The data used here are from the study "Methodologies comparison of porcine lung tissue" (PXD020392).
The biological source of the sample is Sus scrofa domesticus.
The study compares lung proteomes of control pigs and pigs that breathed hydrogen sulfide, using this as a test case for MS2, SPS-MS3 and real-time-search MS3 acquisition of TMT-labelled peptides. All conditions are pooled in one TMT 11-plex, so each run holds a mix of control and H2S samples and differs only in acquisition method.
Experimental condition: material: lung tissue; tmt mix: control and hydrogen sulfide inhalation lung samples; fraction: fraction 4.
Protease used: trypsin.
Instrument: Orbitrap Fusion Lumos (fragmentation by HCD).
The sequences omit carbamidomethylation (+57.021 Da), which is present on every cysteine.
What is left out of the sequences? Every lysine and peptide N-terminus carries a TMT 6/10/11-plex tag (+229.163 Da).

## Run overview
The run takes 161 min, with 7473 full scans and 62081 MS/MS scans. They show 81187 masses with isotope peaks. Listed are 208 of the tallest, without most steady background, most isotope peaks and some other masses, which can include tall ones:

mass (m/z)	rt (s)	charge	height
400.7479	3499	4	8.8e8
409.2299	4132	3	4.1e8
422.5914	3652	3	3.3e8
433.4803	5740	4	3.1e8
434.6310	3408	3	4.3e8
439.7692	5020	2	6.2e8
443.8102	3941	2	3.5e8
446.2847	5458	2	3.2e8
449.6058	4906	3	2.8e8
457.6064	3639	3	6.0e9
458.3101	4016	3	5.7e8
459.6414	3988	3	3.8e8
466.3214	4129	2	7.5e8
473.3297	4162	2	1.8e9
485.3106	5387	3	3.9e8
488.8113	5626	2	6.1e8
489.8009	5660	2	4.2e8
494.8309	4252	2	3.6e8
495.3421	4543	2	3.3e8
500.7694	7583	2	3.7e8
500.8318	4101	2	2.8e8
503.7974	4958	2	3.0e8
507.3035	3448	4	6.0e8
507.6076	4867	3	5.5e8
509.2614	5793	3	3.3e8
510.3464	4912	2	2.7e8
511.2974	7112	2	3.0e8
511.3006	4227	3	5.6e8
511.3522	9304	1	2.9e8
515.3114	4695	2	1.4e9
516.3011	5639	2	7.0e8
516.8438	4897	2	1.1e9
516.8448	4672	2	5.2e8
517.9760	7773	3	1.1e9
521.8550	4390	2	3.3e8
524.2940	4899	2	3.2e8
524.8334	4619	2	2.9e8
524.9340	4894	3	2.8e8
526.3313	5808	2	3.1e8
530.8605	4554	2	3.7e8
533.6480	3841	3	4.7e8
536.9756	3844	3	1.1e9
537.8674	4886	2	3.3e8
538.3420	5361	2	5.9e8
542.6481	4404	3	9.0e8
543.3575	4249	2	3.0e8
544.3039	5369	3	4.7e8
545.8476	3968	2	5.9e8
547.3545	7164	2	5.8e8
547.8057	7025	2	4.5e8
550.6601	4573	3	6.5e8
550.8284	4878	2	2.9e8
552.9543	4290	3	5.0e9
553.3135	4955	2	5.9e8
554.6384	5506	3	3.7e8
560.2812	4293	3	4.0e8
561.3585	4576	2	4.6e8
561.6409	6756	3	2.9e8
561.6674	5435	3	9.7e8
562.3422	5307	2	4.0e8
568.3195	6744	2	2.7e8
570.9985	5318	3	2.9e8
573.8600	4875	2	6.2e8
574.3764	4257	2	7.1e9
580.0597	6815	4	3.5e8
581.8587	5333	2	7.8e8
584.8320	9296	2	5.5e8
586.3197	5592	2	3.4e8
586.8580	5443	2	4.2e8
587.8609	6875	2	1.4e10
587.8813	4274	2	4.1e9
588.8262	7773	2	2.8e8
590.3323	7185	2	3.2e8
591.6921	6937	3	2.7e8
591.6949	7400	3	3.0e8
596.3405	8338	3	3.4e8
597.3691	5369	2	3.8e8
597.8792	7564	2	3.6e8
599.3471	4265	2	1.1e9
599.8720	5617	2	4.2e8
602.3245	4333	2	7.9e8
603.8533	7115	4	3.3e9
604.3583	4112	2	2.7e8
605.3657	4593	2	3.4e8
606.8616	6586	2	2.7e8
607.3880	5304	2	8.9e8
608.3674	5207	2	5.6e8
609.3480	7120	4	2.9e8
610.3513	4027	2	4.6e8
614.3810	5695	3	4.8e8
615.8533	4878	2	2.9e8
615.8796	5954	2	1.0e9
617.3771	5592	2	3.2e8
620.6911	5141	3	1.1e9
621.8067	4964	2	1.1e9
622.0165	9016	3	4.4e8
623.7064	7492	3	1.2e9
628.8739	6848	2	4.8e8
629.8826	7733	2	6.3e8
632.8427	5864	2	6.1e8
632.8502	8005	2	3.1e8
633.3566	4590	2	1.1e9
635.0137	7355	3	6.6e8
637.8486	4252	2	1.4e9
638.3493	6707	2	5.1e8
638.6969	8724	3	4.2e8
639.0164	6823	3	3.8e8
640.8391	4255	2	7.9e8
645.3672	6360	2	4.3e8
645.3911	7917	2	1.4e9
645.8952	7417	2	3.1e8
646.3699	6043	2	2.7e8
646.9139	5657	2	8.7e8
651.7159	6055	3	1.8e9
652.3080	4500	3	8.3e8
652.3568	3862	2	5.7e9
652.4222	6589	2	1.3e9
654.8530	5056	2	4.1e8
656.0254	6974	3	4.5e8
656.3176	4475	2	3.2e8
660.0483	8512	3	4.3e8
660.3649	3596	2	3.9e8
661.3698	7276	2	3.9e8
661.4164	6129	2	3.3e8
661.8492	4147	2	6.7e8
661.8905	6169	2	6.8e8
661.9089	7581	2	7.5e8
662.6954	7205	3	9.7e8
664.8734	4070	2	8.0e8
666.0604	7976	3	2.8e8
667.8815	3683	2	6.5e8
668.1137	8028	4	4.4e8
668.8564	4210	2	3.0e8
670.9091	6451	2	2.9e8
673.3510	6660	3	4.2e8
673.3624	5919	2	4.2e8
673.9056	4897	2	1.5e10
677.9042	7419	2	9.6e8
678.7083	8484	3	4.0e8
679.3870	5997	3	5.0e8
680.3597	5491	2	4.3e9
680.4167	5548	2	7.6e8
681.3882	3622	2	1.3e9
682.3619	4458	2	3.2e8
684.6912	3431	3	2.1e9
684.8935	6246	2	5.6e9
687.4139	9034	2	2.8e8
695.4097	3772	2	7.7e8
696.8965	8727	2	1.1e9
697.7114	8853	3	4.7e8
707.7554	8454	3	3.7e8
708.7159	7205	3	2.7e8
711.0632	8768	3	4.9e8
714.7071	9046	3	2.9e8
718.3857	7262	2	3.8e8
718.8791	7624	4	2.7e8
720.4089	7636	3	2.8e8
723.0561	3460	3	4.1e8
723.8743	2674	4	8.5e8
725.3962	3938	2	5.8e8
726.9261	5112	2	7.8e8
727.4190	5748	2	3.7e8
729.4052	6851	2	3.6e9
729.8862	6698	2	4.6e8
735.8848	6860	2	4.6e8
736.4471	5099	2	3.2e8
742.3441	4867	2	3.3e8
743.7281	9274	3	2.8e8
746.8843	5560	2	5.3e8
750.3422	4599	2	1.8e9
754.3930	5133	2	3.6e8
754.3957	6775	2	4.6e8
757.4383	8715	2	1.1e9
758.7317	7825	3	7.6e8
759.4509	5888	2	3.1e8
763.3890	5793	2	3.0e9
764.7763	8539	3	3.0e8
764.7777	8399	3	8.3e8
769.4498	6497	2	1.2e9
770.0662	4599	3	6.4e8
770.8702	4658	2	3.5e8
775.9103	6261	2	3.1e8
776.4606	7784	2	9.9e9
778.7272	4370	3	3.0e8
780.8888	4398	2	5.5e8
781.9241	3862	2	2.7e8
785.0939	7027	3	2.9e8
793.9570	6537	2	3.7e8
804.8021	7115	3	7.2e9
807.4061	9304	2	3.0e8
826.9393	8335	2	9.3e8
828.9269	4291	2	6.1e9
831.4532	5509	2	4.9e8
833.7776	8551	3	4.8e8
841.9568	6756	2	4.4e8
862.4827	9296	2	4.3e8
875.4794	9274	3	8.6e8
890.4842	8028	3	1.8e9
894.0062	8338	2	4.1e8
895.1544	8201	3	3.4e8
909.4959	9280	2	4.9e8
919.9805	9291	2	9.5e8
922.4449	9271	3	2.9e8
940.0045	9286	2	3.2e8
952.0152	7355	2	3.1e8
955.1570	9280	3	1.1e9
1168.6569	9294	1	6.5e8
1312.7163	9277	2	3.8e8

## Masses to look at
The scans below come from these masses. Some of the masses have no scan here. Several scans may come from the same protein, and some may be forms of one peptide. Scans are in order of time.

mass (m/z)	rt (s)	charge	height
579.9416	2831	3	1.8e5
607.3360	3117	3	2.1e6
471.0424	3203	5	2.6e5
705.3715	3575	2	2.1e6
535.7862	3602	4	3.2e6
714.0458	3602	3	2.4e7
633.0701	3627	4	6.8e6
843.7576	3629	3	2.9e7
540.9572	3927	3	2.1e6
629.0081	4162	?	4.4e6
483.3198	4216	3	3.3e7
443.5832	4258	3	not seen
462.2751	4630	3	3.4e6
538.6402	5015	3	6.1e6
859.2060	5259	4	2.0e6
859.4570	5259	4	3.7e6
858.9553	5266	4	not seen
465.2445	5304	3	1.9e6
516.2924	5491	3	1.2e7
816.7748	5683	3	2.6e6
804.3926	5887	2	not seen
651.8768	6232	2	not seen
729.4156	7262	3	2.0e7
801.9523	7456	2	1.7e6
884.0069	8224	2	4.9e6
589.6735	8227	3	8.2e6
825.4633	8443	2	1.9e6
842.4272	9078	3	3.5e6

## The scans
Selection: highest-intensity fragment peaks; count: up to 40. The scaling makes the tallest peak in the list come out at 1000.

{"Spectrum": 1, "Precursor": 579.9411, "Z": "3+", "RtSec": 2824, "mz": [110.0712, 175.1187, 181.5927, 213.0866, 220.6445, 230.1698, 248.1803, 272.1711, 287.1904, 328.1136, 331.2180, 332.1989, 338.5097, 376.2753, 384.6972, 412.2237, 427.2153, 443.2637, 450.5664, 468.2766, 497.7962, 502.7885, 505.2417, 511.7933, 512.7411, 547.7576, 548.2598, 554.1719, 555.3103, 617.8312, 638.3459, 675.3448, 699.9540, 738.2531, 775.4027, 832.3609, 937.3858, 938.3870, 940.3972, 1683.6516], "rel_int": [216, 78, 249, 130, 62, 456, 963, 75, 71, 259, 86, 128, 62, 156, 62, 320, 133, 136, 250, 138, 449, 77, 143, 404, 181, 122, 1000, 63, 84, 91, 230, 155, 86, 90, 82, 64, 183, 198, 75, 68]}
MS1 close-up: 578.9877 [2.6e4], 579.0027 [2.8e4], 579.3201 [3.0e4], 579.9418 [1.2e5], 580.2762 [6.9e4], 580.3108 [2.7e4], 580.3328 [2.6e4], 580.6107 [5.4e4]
Peak assignments: no ion series assigned
Matches: no confident match

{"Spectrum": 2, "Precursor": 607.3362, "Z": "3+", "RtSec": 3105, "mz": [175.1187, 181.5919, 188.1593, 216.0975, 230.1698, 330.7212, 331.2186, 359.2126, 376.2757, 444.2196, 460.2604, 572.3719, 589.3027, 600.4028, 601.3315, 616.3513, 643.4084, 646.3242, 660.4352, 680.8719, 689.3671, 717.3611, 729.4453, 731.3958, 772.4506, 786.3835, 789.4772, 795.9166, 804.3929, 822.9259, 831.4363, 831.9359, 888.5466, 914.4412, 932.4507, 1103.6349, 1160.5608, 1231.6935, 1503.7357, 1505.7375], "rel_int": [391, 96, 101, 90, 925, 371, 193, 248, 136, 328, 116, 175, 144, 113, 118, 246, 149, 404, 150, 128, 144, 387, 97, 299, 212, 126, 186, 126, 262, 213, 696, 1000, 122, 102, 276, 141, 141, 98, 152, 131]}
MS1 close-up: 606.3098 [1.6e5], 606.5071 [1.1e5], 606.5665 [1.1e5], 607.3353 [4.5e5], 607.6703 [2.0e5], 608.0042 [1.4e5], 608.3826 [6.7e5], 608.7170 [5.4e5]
Peak assignments:
| m/z | ion |
|---|---|
| 175.1187 | y1 +R |
| 660.4352 | y4 +AGK |
| 330.7212 | y4 2+ |
| 789.4772 | y5 +E |
| 888.5466 | y6 +V |
| 1103.6349 | y8 +SQ |
| 1231.6935 | y10 +GA |
| 616.3513 | y10 2+ |
| 680.8719 | y11 2+ +E |
| 731.3958 | y12 2+ +T |
| 359.2126 | b1 +E |
| 460.2604 | b2 +T |
| 589.3027 | b3 +E |
| 646.3242 | b4 +G |
| 717.3611 | b5 +A |
| 804.3929 | b6 +S |
| 932.4507 | b7 +Q |
| 1160.5608 | b9 +VE |
| 572.3719 | y3-NH3 |
| 643.4084 | y4-NH3 |
| 772.4506 | y5-NH3 |
| 786.3835 | b6-H2O |
| 914.4412 | b7-H2O |
| 331.2186 | a1 |
| 689.3671 | a5 |
| 601.3315 | precursor-H2O 3+ |
| 216.0975 | int(SQ) |
| 230.1698 | intact tag |
Matches:
* ETEGASQVEAGKR | 99%

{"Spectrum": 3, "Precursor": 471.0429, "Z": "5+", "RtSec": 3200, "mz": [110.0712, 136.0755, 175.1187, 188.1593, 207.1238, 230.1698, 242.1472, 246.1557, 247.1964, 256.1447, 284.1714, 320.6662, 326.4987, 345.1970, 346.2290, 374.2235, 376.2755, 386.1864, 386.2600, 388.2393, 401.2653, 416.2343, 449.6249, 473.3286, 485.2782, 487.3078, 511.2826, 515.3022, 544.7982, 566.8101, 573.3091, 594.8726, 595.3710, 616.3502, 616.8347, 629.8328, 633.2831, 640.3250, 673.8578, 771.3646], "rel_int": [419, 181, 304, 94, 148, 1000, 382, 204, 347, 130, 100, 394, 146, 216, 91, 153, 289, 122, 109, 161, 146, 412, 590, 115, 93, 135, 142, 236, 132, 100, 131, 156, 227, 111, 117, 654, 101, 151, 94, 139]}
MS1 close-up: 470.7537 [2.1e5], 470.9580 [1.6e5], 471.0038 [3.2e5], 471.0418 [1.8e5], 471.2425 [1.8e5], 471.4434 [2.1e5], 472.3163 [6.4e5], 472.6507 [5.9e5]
Peak assignments:
| m/z | ion |
|---|---|
| 175.1187 | y1 +R |
| 246.1557 | y2 +A |
| 633.2831 | y5 +EEE |
| 616.8347 | y8 2+ +EKI |
| 673.8578 | y9 2+ +N |
| 374.2235 | b2 +GS |
| 511.2826 | b3 +H |
| 256.1447 | b3 2+ |
| 640.3250 | b4 +E |
| 320.6662 | b4 2+ |
| 771.3646 | b5 +M |
| 386.1864 | b5 2+ |
| 346.2290 | a2 |
| 110.0712 | imm(H) |
| 230.1698 | intact tag |
Matches:
* GSHEMPHNEKIEEEAR | 99%

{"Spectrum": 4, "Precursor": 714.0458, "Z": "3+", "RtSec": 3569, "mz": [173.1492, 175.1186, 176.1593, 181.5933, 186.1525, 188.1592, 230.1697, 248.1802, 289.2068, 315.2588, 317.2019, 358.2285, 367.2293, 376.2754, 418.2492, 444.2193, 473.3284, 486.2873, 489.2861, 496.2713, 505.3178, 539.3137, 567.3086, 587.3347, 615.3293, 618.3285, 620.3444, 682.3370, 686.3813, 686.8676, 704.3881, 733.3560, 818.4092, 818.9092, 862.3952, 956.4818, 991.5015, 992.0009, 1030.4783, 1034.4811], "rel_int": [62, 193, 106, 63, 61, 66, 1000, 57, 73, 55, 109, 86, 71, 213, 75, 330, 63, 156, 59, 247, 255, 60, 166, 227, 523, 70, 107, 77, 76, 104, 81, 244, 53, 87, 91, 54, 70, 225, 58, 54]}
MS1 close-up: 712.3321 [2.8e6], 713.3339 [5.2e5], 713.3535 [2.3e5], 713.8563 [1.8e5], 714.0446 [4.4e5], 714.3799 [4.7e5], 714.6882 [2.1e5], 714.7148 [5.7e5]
Peak assignments:
| m/z | ion |
|---|---|
| 376.2754 | y1 +K |
| 505.3178 | y2 +E |
| 620.3444 | y3 +D |
| 704.3881 | y8 2+ |
| 317.2019 | b1 +S |
| 418.2492 | b2 +T |
| 489.2861 | b3 +A |
| 618.3285 | b4 +E |
| 733.3560 | b5 +D |
| 862.3952 | b6 +E |
| 1034.4811 | b8 +TA |
| 818.4092 | b11 2+ +EKD |
| 289.2068 | a1 |
| 230.1697 | intact tag |
| 818.9092 | b11 2+ isotope |
Matches:
* STAEDETAEKDEK | 99%

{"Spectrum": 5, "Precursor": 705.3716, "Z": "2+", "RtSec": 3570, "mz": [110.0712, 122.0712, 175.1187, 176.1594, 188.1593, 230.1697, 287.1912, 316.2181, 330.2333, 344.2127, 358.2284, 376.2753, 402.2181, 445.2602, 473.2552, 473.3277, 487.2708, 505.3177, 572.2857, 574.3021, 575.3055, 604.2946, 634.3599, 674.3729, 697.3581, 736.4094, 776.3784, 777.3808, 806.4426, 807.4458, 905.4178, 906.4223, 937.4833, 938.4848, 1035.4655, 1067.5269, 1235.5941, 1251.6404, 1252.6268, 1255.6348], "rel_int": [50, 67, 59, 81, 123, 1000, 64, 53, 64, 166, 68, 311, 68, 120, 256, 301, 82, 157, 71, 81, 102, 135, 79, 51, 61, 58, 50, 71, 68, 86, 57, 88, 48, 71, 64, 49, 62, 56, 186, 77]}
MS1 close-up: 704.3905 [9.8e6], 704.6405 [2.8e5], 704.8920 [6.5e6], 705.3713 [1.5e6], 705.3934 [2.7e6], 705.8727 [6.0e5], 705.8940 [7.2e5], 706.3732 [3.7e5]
Peak assignments:
| m/z | ion |
|---|---|
| 376.2753 | y1 +K |
| 505.3177 | y2 +E |
| 634.3599 | y3 +E |
| 806.4426 | y5 +TA |
| 937.4833 | y6 +M |
| 344.2127 | b1 +N |
| 473.2552 | b2 +E |
| 604.2946 | b3 +M |
| 776.3784 | b5 +TA |
| 905.4178 | b6 +E |
| 316.2181 | a1 |
| 445.2602 | a2 |
| 230.1697 | intact tag |
Matches:
* NEMTAEEK | 99%

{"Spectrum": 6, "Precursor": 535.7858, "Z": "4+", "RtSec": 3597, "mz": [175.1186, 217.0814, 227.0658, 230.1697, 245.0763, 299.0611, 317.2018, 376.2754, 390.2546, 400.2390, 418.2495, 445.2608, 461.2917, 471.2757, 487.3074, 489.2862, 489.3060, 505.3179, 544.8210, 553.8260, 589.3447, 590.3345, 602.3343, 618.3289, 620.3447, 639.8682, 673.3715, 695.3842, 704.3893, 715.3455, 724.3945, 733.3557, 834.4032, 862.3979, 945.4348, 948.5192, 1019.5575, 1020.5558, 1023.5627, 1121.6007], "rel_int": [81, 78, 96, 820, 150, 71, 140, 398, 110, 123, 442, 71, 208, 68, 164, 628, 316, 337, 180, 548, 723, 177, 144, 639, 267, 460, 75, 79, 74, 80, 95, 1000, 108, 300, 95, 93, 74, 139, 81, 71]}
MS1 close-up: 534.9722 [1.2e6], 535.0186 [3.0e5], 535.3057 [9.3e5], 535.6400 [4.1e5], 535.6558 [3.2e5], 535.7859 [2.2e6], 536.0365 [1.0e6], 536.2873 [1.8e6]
The same neutral mass as scan 4, in a different charge state and at about the same time. The peaks in common include scan 4's b3, b4, b5, b6, y1, y2, y3 and y8 2+.
Peak assignments:
| m/z | ion |
|---|---|
| 376.2754 | y1 +K |
| 505.3179 | y2 +E |
| 620.3447 | y3 +D |
| 489.3060 | y4 2+ +K |
| 553.8260 | y5 2+ +E |
| 589.3447 | y6 2+ +A |
| 639.8682 | y7 2+ +T |
| 704.3893 | y8 2+ +E |
| 317.2018 | b1 +S |
| 418.2495 | b2 +T |
| 489.2862 | b3 +A |
| 618.3289 | b4 +E |
| 733.3557 | b5 +D |
| 862.3979 | b6 +E |
| 487.3074 | y2-H2O |
| 602.3343 | y3-H2O |
| 544.8210 | y5-H2O 2+ |
| 695.3842 | y8-H2O 2+ |
| 400.2390 | b2-H2O |
| 471.2757 | b3-H2O |
| 715.3455 | b5-H2O |
| 945.4348 | b7-H2O |
| 390.2546 | a2 |
| 461.2917 | a3 |
| 590.3345 | a4 |
| 834.4032 | a6 |
| 217.0814 | int(ED-CO) |
| 227.0658 | int(ED-H2O) |
| 245.0763 | int(ED) |
| 673.3715 | int(AEKD) |
| 230.1697 | intact tag |
Matches:
* STAEDETAEKDEK | 99%

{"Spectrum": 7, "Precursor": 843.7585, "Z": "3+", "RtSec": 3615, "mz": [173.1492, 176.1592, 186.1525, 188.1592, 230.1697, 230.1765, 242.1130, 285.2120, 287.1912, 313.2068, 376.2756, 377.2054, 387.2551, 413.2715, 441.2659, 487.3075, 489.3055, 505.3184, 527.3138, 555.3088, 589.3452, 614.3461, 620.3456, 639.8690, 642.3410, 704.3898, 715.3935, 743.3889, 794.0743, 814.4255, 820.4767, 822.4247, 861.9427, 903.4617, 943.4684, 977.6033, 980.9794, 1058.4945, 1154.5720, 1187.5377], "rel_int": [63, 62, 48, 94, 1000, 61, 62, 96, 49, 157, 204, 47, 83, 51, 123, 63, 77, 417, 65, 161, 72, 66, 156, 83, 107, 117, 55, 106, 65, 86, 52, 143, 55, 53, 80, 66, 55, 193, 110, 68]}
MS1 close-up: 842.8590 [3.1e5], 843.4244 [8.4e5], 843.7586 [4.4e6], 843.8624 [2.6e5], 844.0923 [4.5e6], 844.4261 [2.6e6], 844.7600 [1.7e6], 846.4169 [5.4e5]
Relative to scan 4, the neutral mass is about 389.14 Da heavier. Recurring here: scan 4's y1, y2, y3 and y8 2+.
Peak assignments:
| m/z | ion |
|---|---|
| 376.2756 | y1 +K |
| 505.3184 | y2 +E |
| 620.3456 | y3 +D |
| 977.6033 | y4 +K |
| 489.3055 | y4 2+ |
| 589.3452 | y6 2+ +AE |
| 639.8690 | y7 2+ +T |
| 704.3898 | y8 2+ +E |
| 861.9427 | y11 2+ +AED |
| 377.2054 | b1 +M[+15.9949] |
| 487.3075 | y2-H2O |
| 903.4617 | y12-H2O 2+ |
| 441.2659 | b2-CH4SO |
| 555.3088 | b3-CH4SO |
| 642.3410 | b4-CH4SO |
| 743.3889 | b5-CH4SO |
| 814.4255 | b6-CH4SO |
| 943.4684 | b7-CH4SO |
| 1058.4945 | b8-CH4SO |
| 1187.5377 | b9-CH4SO |
| 822.4247 | precursor-CH4SO 3+ |
| 230.1697 | intact tag |
Matches:
* M[+15.9949]QNSTAEDETAEKDEK | 99%

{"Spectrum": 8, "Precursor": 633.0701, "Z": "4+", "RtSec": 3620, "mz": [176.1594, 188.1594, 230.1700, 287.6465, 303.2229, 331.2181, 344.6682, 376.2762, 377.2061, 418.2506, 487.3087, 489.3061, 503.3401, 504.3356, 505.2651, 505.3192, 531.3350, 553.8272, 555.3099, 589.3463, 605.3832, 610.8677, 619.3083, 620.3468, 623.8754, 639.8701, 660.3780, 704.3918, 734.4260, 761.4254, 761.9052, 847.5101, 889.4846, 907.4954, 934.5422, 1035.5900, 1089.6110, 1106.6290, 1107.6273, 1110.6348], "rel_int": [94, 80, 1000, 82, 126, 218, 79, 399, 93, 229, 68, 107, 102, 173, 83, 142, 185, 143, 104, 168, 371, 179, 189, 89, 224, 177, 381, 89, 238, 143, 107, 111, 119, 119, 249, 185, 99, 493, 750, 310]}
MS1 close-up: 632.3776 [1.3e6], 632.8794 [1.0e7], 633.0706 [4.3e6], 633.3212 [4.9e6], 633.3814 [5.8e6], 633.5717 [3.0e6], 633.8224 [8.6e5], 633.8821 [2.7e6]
Same neutral mass as scan 7, at another charge and at about the same time. The peaks in common include that scan's b1, y1, y2, y3, y4 2+, y6 2+, y7 2+ and y8 2+.
Peak assignments:
| m/z | ion |
|---|---|
| 376.2762 | y1 +K |
| 505.3192 | y2 +E |
| 620.3468 | y3 +D |
| 489.3061 | y4 2+ +K |
| 553.8272 | y5 2+ +E |
| 589.3463 | y6 2+ +A |
| 639.8701 | y7 2+ +T |
| 704.3918 | y8 2+ +E |
| 761.9052 | y9 2+ +D |
| 377.2061 | b1 +M[+15.9949] |
| 505.2651 | b2 +Q |
| 619.3083 | b3 +N |
| 487.3087 | y2-H2O |
| 555.3099 | b3-CH4SO |
| 230.1700 | intact tag |
Matches:
* M[+15.9949]QNSTAEDETAEKDEK | 99%
Likely interfering peptide: TSLETQK/2 at m/z 632.88, with b2 418.2506, y2 504.3356, b3 531.3350, y3 605.3832, b4 660.3780, y4 734.4260, b5 761.4254, y5 847.5101, b6 889.4846, y6 934.5422

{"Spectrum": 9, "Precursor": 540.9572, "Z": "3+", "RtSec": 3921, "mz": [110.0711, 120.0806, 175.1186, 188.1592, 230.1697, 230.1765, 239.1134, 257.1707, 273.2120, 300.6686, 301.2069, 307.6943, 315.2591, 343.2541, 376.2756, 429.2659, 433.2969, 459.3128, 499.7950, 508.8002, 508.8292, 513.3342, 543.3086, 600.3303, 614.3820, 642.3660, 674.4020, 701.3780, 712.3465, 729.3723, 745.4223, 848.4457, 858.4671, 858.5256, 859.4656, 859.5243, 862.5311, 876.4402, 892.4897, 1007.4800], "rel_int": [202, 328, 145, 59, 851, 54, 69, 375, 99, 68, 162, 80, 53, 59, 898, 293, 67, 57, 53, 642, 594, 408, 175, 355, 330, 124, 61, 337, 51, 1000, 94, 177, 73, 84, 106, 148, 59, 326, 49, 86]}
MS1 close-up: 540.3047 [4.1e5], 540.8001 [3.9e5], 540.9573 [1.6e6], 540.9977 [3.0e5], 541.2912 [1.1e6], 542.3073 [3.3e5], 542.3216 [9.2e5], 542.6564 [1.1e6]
Peak assignments:
| m/z | ion |
|---|---|
| 376.2756 | y1 +K |
| 513.3342 | y2 +H |
| 257.1707 | y2 2+ |
| 614.3820 | y3 +T |
| 307.6943 | y3 2+ |
| 745.4223 | y4 +M |
| 892.4897 | y5 +F |
| 301.2069 | b1 +A |
| 429.2659 | b2 +Q |
| 543.3086 | b3 +N |
| 600.3303 | b4 +G |
| 729.3723 | b5 +E |
| 876.4402 | b6 +F |
| 1007.4800 | b7 +M |
| 712.3465 | b5-NH3 |
| 273.2120 | a1 |
| 701.3780 | a5 |
| 848.4457 | a6 |
| 239.1134 | int(TH) |
| 110.0711 | imm(H) |
| 120.0806 | imm(F) |
| 230.1697 | intact tag |
Matches:
* AQNGEFMTHK | 99%

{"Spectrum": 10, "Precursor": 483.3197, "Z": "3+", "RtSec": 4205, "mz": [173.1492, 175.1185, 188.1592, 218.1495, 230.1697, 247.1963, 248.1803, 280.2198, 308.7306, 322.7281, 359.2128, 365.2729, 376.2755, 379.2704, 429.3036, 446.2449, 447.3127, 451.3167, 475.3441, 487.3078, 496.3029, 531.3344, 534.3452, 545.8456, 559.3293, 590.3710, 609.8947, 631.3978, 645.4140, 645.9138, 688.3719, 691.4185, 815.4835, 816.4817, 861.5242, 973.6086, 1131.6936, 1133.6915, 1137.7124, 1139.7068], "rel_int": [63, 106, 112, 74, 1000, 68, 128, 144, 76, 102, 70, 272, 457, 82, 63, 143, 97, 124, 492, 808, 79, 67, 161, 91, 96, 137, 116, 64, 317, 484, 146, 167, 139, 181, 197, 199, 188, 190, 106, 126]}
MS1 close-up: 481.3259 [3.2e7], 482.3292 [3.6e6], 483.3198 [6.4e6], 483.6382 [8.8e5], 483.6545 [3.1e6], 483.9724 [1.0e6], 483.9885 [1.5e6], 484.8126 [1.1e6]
Peak assignments:
| m/z | ion |
|---|---|
| 376.2755 | y1 +K |
| 475.3441 | y2 +V |
| 590.3710 | y3 +D |
| 691.4185 | y4 +T |
| 861.5242 | y6 +GL |
| 322.7281 | b2 2+ +KG |
| 379.2704 | b3 2+ +L |
| 973.6086 | b5 +TD |
| 487.3078 | b5 2+ |
| 230.1697 | intact tag |
Matches:
* KGLTDVK | 99%
Likely interfering peptide: ESIEEPSAK/3 at m/z 483.27, with b2 446.2449, y2 447.3127, y3 534.3452, b3 559.3293, y4 631.3978, b4 688.3719

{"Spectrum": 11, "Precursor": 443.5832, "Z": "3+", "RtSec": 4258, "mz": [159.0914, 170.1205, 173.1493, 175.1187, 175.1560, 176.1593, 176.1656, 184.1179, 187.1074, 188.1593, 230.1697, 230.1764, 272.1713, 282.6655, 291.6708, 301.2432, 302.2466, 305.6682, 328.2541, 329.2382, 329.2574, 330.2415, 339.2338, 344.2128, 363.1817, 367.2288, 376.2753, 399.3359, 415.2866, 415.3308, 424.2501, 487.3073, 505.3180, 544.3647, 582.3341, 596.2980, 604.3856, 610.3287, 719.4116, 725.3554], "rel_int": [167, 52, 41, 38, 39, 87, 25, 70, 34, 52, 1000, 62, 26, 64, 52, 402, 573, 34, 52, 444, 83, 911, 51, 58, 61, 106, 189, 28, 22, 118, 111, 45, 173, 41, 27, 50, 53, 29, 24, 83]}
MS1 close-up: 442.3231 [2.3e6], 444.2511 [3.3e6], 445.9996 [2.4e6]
Peak assignments:
| m/z | ion |
|---|---|
| 376.2753 | y1 +K |
| 505.3180 | y2 +E |
| 604.3856 | y3 +V |
| 719.4116 | y4 +D |
| 367.2288 | b1 +H |
| 184.1179 | b1 2+ |
| 424.2501 | b2 +G |
| 610.3287 | b3 +W |
| 305.6682 | b3 2+ |
| 725.3554 | b4 +D |
| 363.1817 | b4 2+ |
| 487.3073 | y2-H2O |
| 339.2338 | a1 |
| 582.3341 | a3 |
| 159.0914 | imm(W) |
| 230.1697 | intact tag |
Matches:
* HGWDVEK | 99%

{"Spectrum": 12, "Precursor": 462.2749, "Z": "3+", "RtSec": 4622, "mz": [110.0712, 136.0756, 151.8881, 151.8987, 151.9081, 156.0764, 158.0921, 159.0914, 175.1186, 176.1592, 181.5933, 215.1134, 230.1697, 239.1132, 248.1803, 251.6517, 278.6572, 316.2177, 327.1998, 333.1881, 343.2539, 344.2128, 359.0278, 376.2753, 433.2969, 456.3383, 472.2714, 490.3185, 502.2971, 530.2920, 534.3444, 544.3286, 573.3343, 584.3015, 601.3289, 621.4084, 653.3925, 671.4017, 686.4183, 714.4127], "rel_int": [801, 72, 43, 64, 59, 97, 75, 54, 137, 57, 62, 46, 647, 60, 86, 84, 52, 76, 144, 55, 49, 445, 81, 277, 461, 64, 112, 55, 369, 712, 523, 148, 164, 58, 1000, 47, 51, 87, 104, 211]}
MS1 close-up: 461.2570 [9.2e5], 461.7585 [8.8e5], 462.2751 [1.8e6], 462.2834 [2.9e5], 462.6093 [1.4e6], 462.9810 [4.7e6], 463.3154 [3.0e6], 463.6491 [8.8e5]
Peak assignments:
| m/z | ion |
|---|---|
| 376.2753 | y1 +K |
| 433.2969 | y2 +G |
| 534.3444 | y3 +T |
| 671.4017 | y4 +H |
| 344.2128 | b1 +N |
| 530.2920 | b2 +W |
| 601.3289 | b3 +A |
| 714.4127 | b4 +I |
| 653.3925 | y4-H2O |
| 327.1998 | y4-H2O 2+ |
| 584.3015 | b3-NH3 |
| 316.2177 | a1 |
| 502.2971 | a2 |
| 573.3343 | a3 |
| 686.4183 | a4 |
| 239.1132 | int(HT) |
| 110.0712 | imm(H) |
| 159.0914 | imm(W) |
| 230.1697 | intact tag |
Matches:
* NWAIHTGK | 99%

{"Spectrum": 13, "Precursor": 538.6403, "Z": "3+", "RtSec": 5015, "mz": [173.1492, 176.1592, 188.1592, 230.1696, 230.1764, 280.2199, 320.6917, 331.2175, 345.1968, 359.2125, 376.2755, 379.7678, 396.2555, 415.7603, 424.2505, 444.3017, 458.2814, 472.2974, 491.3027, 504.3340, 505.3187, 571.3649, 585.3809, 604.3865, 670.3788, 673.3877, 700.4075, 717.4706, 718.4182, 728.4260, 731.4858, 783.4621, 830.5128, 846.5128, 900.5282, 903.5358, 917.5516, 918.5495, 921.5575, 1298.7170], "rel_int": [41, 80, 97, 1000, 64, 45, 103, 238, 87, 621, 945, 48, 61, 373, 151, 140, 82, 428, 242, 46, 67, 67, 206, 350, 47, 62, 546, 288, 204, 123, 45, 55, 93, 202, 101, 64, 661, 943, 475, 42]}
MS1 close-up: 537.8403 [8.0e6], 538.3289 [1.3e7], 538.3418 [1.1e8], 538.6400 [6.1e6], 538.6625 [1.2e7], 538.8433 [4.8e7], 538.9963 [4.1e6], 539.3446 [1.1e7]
Peak assignments:
| m/z | ion |
|---|---|
| 376.2755 | y1 +K |
| 504.3340 | y2 +Q |
| 424.2505 | b2 +GH |
| 396.2555 | a2 |
| 230.1696 | intact tag |
Matches:
* GHPFAEELQK | 65%

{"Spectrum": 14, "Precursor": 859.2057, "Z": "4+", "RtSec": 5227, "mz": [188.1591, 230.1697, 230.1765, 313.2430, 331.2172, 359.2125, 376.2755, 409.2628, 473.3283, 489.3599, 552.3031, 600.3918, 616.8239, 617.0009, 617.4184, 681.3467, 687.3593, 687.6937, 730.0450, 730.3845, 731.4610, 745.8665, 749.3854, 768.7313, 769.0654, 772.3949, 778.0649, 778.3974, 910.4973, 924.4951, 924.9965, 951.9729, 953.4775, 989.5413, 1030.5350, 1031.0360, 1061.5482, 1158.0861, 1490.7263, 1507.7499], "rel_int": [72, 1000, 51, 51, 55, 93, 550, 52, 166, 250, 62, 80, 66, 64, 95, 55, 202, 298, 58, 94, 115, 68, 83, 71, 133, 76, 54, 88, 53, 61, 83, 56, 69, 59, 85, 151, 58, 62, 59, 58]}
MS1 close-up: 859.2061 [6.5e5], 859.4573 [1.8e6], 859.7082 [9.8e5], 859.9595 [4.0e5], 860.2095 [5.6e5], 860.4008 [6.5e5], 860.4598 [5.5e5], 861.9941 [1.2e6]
Peak assignments:
| m/z | ion |
|---|---|
| 376.2755 | y1 +K |
| 489.3599 | y2 +I |
| 617.4184 | y3 +Q |
| 731.4610 | y4 +N |
| 989.5413 | y6 +EE |
| 359.2125 | b1 +E |
| 552.3031 | b5 2+ |
| 616.8239 | b6 2+ +E |
| 681.3467 | b7 2+ +E |
| 1490.7263 | b8 +E |
| 745.8665 | b8 2+ |
| 924.4951 | b9 2+ +K |
| 1030.5350 | b11 2+ +PN[+0.9840] |
| 687.3593 | b11 3+ |
| 730.0450 | b12 3+ +Q |
| 778.0649 | b14 3+ +GS |
| 600.3918 | y3-NH3 |
| 1158.0861 | b14-NH3 2+ |
| 331.2172 | a1 |
| 230.1697 | intact tag |
| 687.6937 | b11 3+ isotope |
| 730.3845 | b12 3+ isotope |
| 778.3974 | b14 3+ isotope |
| 924.9965 | b9 2+ isotope |
| 1031.0360 | b11 2+ isotope |
Matches:
* EKEEEEEEKPN[+0.9840]QGSIEENQIK | 95%

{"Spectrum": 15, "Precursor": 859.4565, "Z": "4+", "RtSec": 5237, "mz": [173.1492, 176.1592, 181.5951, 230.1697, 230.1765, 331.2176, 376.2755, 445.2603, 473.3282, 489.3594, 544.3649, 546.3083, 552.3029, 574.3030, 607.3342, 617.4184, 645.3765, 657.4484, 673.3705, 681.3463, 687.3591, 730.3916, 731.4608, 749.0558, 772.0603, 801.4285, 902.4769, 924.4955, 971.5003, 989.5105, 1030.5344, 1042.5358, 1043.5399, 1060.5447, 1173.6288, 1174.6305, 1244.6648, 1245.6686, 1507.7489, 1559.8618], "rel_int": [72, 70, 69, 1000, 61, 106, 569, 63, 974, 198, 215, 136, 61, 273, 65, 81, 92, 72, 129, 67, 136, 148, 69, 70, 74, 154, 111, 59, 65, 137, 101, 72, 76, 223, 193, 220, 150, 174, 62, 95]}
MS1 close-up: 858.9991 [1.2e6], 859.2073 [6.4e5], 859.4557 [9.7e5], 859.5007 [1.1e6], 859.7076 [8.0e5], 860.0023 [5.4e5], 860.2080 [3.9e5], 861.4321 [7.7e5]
Peak assignments:
| m/z | ion |
|---|---|
| 376.2755 | y1 +K |
| 489.3594 | y2 +I |
| 617.4184 | y3 +Q |
| 731.4608 | y4 +N |
| 552.3029 | b5 2+ |
| 681.3463 | b7 2+ +EE |
| 924.4955 | b9 2+ +EK |
| 1030.5344 | b11 2+ +PN[+0.9840] |
| 687.3591 | b11 3+ |
| 749.0558 | b13 3+ +QG |
| 331.2176 | a1 |
| 230.1697 | intact tag |
Matches:
* EKEEEEEEKPN[+0.9840]QGSIEENQIK via the M+1 peak | 85%

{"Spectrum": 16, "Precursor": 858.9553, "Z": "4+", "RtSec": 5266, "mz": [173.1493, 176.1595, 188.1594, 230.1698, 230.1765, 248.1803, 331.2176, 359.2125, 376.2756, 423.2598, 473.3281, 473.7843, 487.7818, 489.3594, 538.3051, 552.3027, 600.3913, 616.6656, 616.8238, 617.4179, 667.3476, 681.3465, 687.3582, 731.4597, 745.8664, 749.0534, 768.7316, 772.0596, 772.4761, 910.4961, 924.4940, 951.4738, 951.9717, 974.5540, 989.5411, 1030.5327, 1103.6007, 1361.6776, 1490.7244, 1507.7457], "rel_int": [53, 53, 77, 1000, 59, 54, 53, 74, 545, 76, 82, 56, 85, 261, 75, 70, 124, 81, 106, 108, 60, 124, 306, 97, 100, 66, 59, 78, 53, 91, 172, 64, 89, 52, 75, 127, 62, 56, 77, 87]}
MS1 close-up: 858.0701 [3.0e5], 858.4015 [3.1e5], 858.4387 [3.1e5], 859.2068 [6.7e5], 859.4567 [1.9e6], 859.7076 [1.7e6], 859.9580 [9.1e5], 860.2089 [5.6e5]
Compared with scan 14, this peptide measures about 1.00 Da lighter. Recurring here: scan 14's b8, b8 2+, b9 2+, y1, y2, y3, y4 and y6.
Peak assignments:
| m/z | ion |
|---|---|
| 376.2756 | y1 +K |
| 489.3594 | y2 +I |
| 617.4179 | y3 +Q |
| 731.4597 | y4 +N |
| 989.5411 | y6 +EE |
| 359.2125 | b1 +E |
| 423.2598 | b3 2+ +KE |
| 974.5540 | b4 +E |
| 487.7818 | b4 2+ |
| 1103.6007 | b5 +E |
| 552.3027 | b5 2+ |
| 616.8238 | b6 2+ +E |
| 1361.6776 | b7 +E |
| 681.3465 | b7 2+ |
| 1490.7244 | b8 +E |
| 745.8664 | b8 2+ |
| 924.4940 | b9 2+ +K |
| 616.6656 | b9 3+ |
| 600.3913 | y3-NH3 |
| 331.2176 | a1 |
| 230.1698 | intact tag |
Matches:
* EKEEEEEEKPNQGSIEENQIK | 90%

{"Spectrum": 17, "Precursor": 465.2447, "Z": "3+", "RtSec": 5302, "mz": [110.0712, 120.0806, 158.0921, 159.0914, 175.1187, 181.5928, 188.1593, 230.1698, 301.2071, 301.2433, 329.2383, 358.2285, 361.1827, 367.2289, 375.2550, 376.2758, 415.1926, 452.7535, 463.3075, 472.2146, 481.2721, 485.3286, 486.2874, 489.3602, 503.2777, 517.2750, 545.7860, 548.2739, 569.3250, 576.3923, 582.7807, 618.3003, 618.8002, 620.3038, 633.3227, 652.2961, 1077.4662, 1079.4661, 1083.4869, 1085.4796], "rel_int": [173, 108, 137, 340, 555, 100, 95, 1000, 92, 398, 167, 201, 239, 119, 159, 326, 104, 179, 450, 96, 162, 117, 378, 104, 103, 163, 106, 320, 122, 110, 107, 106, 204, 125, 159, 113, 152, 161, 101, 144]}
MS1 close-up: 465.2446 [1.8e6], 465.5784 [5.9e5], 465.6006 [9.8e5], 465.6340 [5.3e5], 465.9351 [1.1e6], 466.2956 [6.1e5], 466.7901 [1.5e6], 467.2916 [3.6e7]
Peak assignments: no ion series assigned
Matches: not identified

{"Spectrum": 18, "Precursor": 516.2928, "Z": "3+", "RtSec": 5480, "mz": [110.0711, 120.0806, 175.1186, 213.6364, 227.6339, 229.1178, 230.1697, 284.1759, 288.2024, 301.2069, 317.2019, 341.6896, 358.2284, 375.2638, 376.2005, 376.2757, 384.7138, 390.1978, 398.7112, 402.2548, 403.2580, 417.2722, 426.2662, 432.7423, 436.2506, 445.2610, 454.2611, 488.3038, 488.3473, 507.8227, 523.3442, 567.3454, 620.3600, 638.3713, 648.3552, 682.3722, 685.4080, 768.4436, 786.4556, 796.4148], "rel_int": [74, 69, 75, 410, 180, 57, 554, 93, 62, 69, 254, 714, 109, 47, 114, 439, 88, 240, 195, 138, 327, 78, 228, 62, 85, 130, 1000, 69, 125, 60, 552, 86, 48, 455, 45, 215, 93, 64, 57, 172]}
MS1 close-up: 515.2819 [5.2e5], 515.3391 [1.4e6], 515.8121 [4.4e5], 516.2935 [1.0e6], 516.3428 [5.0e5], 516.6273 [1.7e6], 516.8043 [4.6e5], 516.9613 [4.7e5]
Peak assignments:
| m/z | ion |
|---|---|
| 376.2757 | y1 +K |
| 523.3442 | y2 +F |
| 638.3713 | y3 +D |
| 317.2019 | b1 +S |
| 454.2611 | b2 +H |
| 227.6339 | b2 2+ |
| 567.3454 | b3 +L |
| 284.1759 | b3 2+ |
| 682.3722 | b4 +D |
| 341.6896 | b4 2+ |
| 796.4148 | b5 +N |
| 398.7112 | b5 2+ |
| 620.3600 | y3-H2O |
| 436.2506 | b2-H2O |
| 390.1978 | b5-NH3 2+ |
| 426.2662 | a2 |
| 229.1178 | int(LD) |
| 110.0711 | imm(H) |
| 120.0806 | imm(F) |
| 230.1697 | intact tag |
Matches:
* SHLDNIDFK | 99%

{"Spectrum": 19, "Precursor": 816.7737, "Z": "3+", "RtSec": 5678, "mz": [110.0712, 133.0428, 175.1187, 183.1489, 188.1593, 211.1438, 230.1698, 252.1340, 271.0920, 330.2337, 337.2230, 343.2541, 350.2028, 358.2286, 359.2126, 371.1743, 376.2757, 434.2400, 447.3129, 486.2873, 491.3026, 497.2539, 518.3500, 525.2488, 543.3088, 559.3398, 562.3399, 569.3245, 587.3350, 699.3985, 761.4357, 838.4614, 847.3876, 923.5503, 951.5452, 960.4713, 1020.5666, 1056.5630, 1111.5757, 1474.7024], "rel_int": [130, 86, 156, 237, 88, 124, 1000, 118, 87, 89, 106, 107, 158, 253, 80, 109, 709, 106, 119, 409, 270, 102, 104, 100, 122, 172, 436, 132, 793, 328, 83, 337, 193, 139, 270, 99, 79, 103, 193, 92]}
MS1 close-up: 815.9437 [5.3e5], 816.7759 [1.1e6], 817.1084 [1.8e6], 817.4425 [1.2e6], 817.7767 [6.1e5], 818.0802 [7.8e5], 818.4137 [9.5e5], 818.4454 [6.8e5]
Peak assignments:
| m/z | ion |
|---|---|
| 376.2757 | y1 +K |
| 491.3026 | y2 +D |
| 562.3399 | y3 +A |
| 699.3985 | y4 +H |
| 350.2028 | y4 2+ |
| 1056.5630 | y8 |
| 358.2286 | b1 +Q |
| 486.2873 | b2 +Q |
| 587.3350 | b3 +T |
| 838.4614 | b6 +PPG |
| 951.5452 | b7 +L |
| 1111.5757 | b8 +C |
| 569.3245 | b3-H2O |
| 330.2337 | a1 |
| 559.3398 | a3 |
| 923.5503 | a7 |
| 183.1489 | int(PL-CO) |
| 211.1438 | int(PL) |
| 252.1340 | int(PPG) |
| 371.1743 | int(LCP) |
| 525.2488 | int(PPGLC) |
| 110.0712 | imm(H) |
| 133.0428 | imm(C(cam)) |
| 230.1698 | intact tag |
Matches:
* QQTPPGLCPLAGNSVHADK | 99%

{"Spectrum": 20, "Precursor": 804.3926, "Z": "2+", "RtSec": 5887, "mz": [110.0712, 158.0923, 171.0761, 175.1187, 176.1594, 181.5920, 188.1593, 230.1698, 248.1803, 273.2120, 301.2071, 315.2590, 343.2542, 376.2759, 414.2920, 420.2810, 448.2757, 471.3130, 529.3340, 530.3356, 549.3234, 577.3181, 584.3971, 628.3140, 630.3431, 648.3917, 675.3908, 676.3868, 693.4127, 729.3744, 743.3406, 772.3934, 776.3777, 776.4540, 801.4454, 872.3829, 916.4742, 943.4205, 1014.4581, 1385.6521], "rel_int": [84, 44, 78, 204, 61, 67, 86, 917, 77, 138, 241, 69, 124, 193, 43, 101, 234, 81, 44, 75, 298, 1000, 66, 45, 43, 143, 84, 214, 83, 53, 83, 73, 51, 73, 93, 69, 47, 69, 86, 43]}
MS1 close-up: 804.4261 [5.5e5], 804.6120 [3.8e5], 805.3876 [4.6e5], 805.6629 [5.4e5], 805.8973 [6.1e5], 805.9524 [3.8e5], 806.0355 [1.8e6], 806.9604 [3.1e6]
Peak assignments:
| m/z | ion |
|---|---|
| 175.1187 | y1 +R |
| 530.3356 | y4 +LLE |
| 801.4454 | y7 +EAA |
| 916.4742 | y8 +D |
| 158.0923 | y1-NH3 |
| 1014.4581 | y9-NH3 |
| 628.3140 | b4-CH4SO |
| 743.3406 | b5-CH4SO |
| 872.3829 | b6-CH4SO |
| 943.4205 | b7-CH4SO |
| 772.3934 | precursor-CH4SO 2+ |
| 230.1698 | intact tag |
Matches:
* M[+15.9949]EADDEAALLER | 80%

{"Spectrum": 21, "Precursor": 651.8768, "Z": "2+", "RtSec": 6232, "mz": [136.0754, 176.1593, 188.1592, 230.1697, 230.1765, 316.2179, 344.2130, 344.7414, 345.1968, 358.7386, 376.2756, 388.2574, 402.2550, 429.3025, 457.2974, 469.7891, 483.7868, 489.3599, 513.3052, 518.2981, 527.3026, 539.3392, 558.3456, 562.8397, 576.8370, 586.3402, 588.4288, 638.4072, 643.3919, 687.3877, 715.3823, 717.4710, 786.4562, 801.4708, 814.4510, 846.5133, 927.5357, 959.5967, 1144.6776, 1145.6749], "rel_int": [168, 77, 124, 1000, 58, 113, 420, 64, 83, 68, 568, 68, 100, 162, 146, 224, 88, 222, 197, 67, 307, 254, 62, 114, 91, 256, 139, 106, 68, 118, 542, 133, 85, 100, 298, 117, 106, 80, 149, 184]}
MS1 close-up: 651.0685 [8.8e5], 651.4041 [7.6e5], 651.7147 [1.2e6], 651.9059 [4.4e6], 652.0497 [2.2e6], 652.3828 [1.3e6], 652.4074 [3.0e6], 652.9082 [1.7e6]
Peak assignments:
| m/z | ion |
|---|---|
| 376.2756 | y1 +K |
| 230.1697 | intact tag |
Matches:
* TSFSFQK | 60%
Likely interfering peptide: NIEEVIK/2 at m/z 651.91, with b2 457.2974, y2 489.3599, b3 586.3402, y3 588.4288, b4 715.3823, y4 717.4710, b5 814.4510, y5 846.5133, b6 927.5357, y6 959.5967

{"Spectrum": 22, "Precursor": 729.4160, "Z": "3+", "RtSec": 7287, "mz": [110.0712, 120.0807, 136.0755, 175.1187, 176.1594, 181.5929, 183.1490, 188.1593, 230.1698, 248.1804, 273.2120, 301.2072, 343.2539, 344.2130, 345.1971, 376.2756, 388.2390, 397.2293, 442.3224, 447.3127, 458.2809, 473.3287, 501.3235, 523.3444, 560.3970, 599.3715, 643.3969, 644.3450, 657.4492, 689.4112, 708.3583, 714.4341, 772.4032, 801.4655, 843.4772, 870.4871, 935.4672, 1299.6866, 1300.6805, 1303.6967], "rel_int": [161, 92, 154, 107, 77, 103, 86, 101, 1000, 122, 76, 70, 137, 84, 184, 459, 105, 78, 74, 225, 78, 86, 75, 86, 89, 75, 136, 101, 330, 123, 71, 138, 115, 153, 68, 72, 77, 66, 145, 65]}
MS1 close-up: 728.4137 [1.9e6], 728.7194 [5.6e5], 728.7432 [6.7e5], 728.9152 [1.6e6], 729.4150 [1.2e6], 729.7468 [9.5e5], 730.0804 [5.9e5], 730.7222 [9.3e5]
Peak assignments:
| m/z | ion |
|---|---|
| 376.2756 | y1 +K |
| 343.2539 | b1 +I |
| 599.3715 | b4 +NAA |
| 397.2293 | b6 2+ +HG |
| 110.0712 | imm(H) |
| 120.0807 | imm(F) |
| 230.1698 | intact tag |
Matches:
* INAAHGFSLIQVDNTK | 60%
* AGLTAAAVM[+15.9949]AAPCVRVARR | 5%
The fragments do not clearly separate these candidates.

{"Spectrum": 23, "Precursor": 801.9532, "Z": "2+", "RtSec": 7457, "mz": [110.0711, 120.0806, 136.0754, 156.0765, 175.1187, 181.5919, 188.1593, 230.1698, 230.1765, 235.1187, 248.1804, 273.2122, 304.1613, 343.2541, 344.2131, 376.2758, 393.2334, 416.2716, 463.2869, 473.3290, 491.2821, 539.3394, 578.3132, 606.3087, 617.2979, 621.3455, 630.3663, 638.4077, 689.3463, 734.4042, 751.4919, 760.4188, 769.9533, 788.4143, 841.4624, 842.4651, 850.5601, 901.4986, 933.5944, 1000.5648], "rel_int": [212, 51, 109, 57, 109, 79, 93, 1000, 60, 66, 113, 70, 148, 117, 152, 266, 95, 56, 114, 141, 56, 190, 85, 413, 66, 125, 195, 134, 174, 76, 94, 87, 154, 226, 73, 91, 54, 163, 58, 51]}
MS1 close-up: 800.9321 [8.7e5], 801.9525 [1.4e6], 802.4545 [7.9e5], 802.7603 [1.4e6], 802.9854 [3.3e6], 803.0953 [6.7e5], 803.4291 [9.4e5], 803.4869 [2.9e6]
Peak assignments:
| m/z | ion |
|---|---|
| 376.2758 | y1 +K |
| 539.3394 | y2 +Y |
| 638.4077 | y3 +V |
| 751.4919 | y4 +I |
| 850.5601 | y5 +V |
| 344.2131 | b1 +N |
| 491.2821 | b2 +F |
| 606.3087 | b3 +D |
| 933.5944 | y6-CH4SO |
| 621.3455 | y8-H2O 2+ |
| 689.3463 | b4-CH4SO |
| 788.4143 | b5-CH4SO |
| 901.4986 | b6-CH4SO |
| 1000.5648 | b7-CH4SO |
| 463.2869 | a2 |
| 578.3132 | a3 |
| 769.9533 | precursor-CH4SO 2+ |
| 120.0806 | imm(F) |
| 136.0754 | imm(Y) |
| 230.1698 | intact tag |
Matches:
* NFDM[+15.9949]VIVYK | 99%

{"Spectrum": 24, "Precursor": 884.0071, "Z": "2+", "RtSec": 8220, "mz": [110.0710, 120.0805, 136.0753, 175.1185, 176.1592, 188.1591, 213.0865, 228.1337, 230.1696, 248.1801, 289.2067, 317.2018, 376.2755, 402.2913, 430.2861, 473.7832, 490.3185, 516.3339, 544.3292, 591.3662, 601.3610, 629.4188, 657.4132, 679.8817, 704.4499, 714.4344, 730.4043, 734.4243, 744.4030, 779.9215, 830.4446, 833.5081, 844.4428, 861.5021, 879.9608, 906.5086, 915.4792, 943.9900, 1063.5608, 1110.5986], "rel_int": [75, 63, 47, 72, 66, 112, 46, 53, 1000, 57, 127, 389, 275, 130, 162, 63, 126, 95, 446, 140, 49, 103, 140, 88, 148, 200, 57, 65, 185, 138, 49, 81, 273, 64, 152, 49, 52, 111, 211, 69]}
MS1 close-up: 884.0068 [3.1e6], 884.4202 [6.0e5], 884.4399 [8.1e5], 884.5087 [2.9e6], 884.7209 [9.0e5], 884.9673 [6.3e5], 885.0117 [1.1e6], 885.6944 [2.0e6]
Peak assignments:
| m/z | ion |
|---|---|
| 376.2755 | y1 +K |
| 490.3185 | y2 +N |
| 591.3662 | y3 +T |
| 704.4499 | y4 +L |
| 906.5086 | y6 +SD |
| 1110.5986 | y8 +GF |
| 317.2018 | b1 +S |
| 430.2861 | b2 +I |
| 544.3292 | b3 +N |
| 657.4132 | b4 +L |
| 714.4344 | b5 +G |
| 861.5021 | b6 +F |
| 1063.5608 | b8 +SD |
| 289.2067 | a1 |
| 402.2913 | a2 |
| 516.3339 | a3 |
| 629.4188 | a4 |
| 833.5081 | a6 |
| 228.1337 | int(IN) |
| 120.0805 | imm(F) |
| 230.1696 | intact tag |
Matches:
* SINLGFSDLTNK | 99%

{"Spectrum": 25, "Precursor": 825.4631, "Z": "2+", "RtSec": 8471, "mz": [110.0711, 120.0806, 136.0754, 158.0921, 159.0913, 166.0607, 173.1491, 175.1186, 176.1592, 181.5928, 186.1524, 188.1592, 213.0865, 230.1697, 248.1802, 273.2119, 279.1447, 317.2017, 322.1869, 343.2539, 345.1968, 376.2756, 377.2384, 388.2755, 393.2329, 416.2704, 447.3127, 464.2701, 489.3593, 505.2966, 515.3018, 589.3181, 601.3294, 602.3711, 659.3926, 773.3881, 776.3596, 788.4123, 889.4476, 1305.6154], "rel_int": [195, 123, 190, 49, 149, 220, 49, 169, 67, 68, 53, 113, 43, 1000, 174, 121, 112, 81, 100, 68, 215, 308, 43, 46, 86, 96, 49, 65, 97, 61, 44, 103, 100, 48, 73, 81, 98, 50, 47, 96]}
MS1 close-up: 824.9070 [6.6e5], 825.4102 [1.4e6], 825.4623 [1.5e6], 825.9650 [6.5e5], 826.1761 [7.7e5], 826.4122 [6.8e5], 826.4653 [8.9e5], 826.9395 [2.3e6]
Peak assignments:
| m/z | ion |
|---|---|
| 376.2756 | y1 +K |
| 489.3593 | y2 +L |
| 317.2017 | b1 +S |
| 416.2704 | b2 +V |
| 388.2755 | a2 |
| 230.1697 | intact tag |
Matches:
* SVIQEMEDLK | 55%

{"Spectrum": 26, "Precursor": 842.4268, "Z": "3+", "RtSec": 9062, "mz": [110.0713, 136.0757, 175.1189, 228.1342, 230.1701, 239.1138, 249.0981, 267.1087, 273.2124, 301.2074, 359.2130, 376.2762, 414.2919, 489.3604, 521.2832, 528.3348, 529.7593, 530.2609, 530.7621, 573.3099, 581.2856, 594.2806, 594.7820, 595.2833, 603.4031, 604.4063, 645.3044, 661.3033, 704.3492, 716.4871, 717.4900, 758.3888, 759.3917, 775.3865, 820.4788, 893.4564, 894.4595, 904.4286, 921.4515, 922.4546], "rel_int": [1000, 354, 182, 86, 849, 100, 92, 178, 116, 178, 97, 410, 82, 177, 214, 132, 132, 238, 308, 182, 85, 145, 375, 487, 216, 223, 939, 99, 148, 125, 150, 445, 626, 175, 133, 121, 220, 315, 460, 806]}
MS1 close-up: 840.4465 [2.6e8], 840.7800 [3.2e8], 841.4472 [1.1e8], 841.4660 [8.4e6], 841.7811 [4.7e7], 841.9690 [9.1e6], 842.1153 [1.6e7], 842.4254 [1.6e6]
Peak assignments: no ion series assigned
Matches: none found

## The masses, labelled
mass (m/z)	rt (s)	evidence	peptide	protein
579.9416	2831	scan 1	not assigned	-
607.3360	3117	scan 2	ETEGASQVEAGKR	CALD1
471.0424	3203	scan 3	GSHEMPHNEKIEEEAR	CALD1
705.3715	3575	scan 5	NEMTAEEK	SUPT16H
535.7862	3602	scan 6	STAEDETAEKDEK	CALD1
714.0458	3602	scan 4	STAEDETAEKDEK	CALD1
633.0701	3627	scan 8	M[+15.9949]QNSTAEDETAEKDEK	CALD1
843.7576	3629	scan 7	M[+15.9949]QNSTAEDETAEKDEK	CALD1
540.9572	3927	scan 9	AQNGEFMTHK	CALD1
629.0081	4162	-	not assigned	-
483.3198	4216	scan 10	KGLTDVK	CALD1
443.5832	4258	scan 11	HGWDVEK	IRF2
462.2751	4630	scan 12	NWAIHTGK	IRF2
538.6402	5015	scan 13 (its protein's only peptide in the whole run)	GHPFAEELQK (uncertain)	MMAB, if the peptide is right (rests on one peptide)
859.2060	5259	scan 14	EKEEEEEEKPN[+0.9840]QGSIEENQIK	a variant or close relative of CALD1
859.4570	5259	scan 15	EKEEEEEEKPN[+0.9840]QGSIEENQIK via the M+1 peak	a variant or close relative of CALD1
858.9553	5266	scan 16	EKEEEEEEKPNQGSIEENQIK	a variant or close relative of CALD1
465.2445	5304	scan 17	not assigned	-
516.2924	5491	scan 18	SHLDNIDFK	ADSL
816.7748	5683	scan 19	QQTPPGLCPLAGNSVHADK	REXO2
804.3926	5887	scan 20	M[+15.9949]EADDEAALLER (uncertain)	CALD1, if the peptide is right
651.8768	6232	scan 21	TSFSFQK (uncertain)	MAPKAP1, if the peptide is right
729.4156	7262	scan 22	INAAHGFSLIQVDNTK (uncertain)	MAPKAP1, if the peptide is right
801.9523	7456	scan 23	NFDM[+15.9949]VIVYK	SUPT16H
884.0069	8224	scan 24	SINLGFSDLTNK	SUPT16H
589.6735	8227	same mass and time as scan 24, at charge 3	SINLGFSDLTNK	SUPT16H
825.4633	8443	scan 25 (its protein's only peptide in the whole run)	SVIQEMEDLK (uncertain)	CCDC68, if the peptide is right (rests on one peptide)
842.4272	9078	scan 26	not assigned	-

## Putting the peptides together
- Scans 2, 3, 4, 6, 7, 8, 9, 10, 14, 15 and 16: 7 peptides of Caldesmon 1 (CALD1, A0A8D0S0Y4) or of its close relatives. Scan 20 may belong here too.
- Scans 5, 23 and 24: 3 peptides of FACT complex subunit (SUPT16H, A0A4X1UV99). These scans cover residues 414-425, 502-509 and 890-898 of its 1083 residues.
- Scans 11 and 12: 2 peptides of Interferon regulatory factor 1 (IRF2, A0A4X1VYD7). These scans cover residues 120-126 and 133-140 of its 425 residues.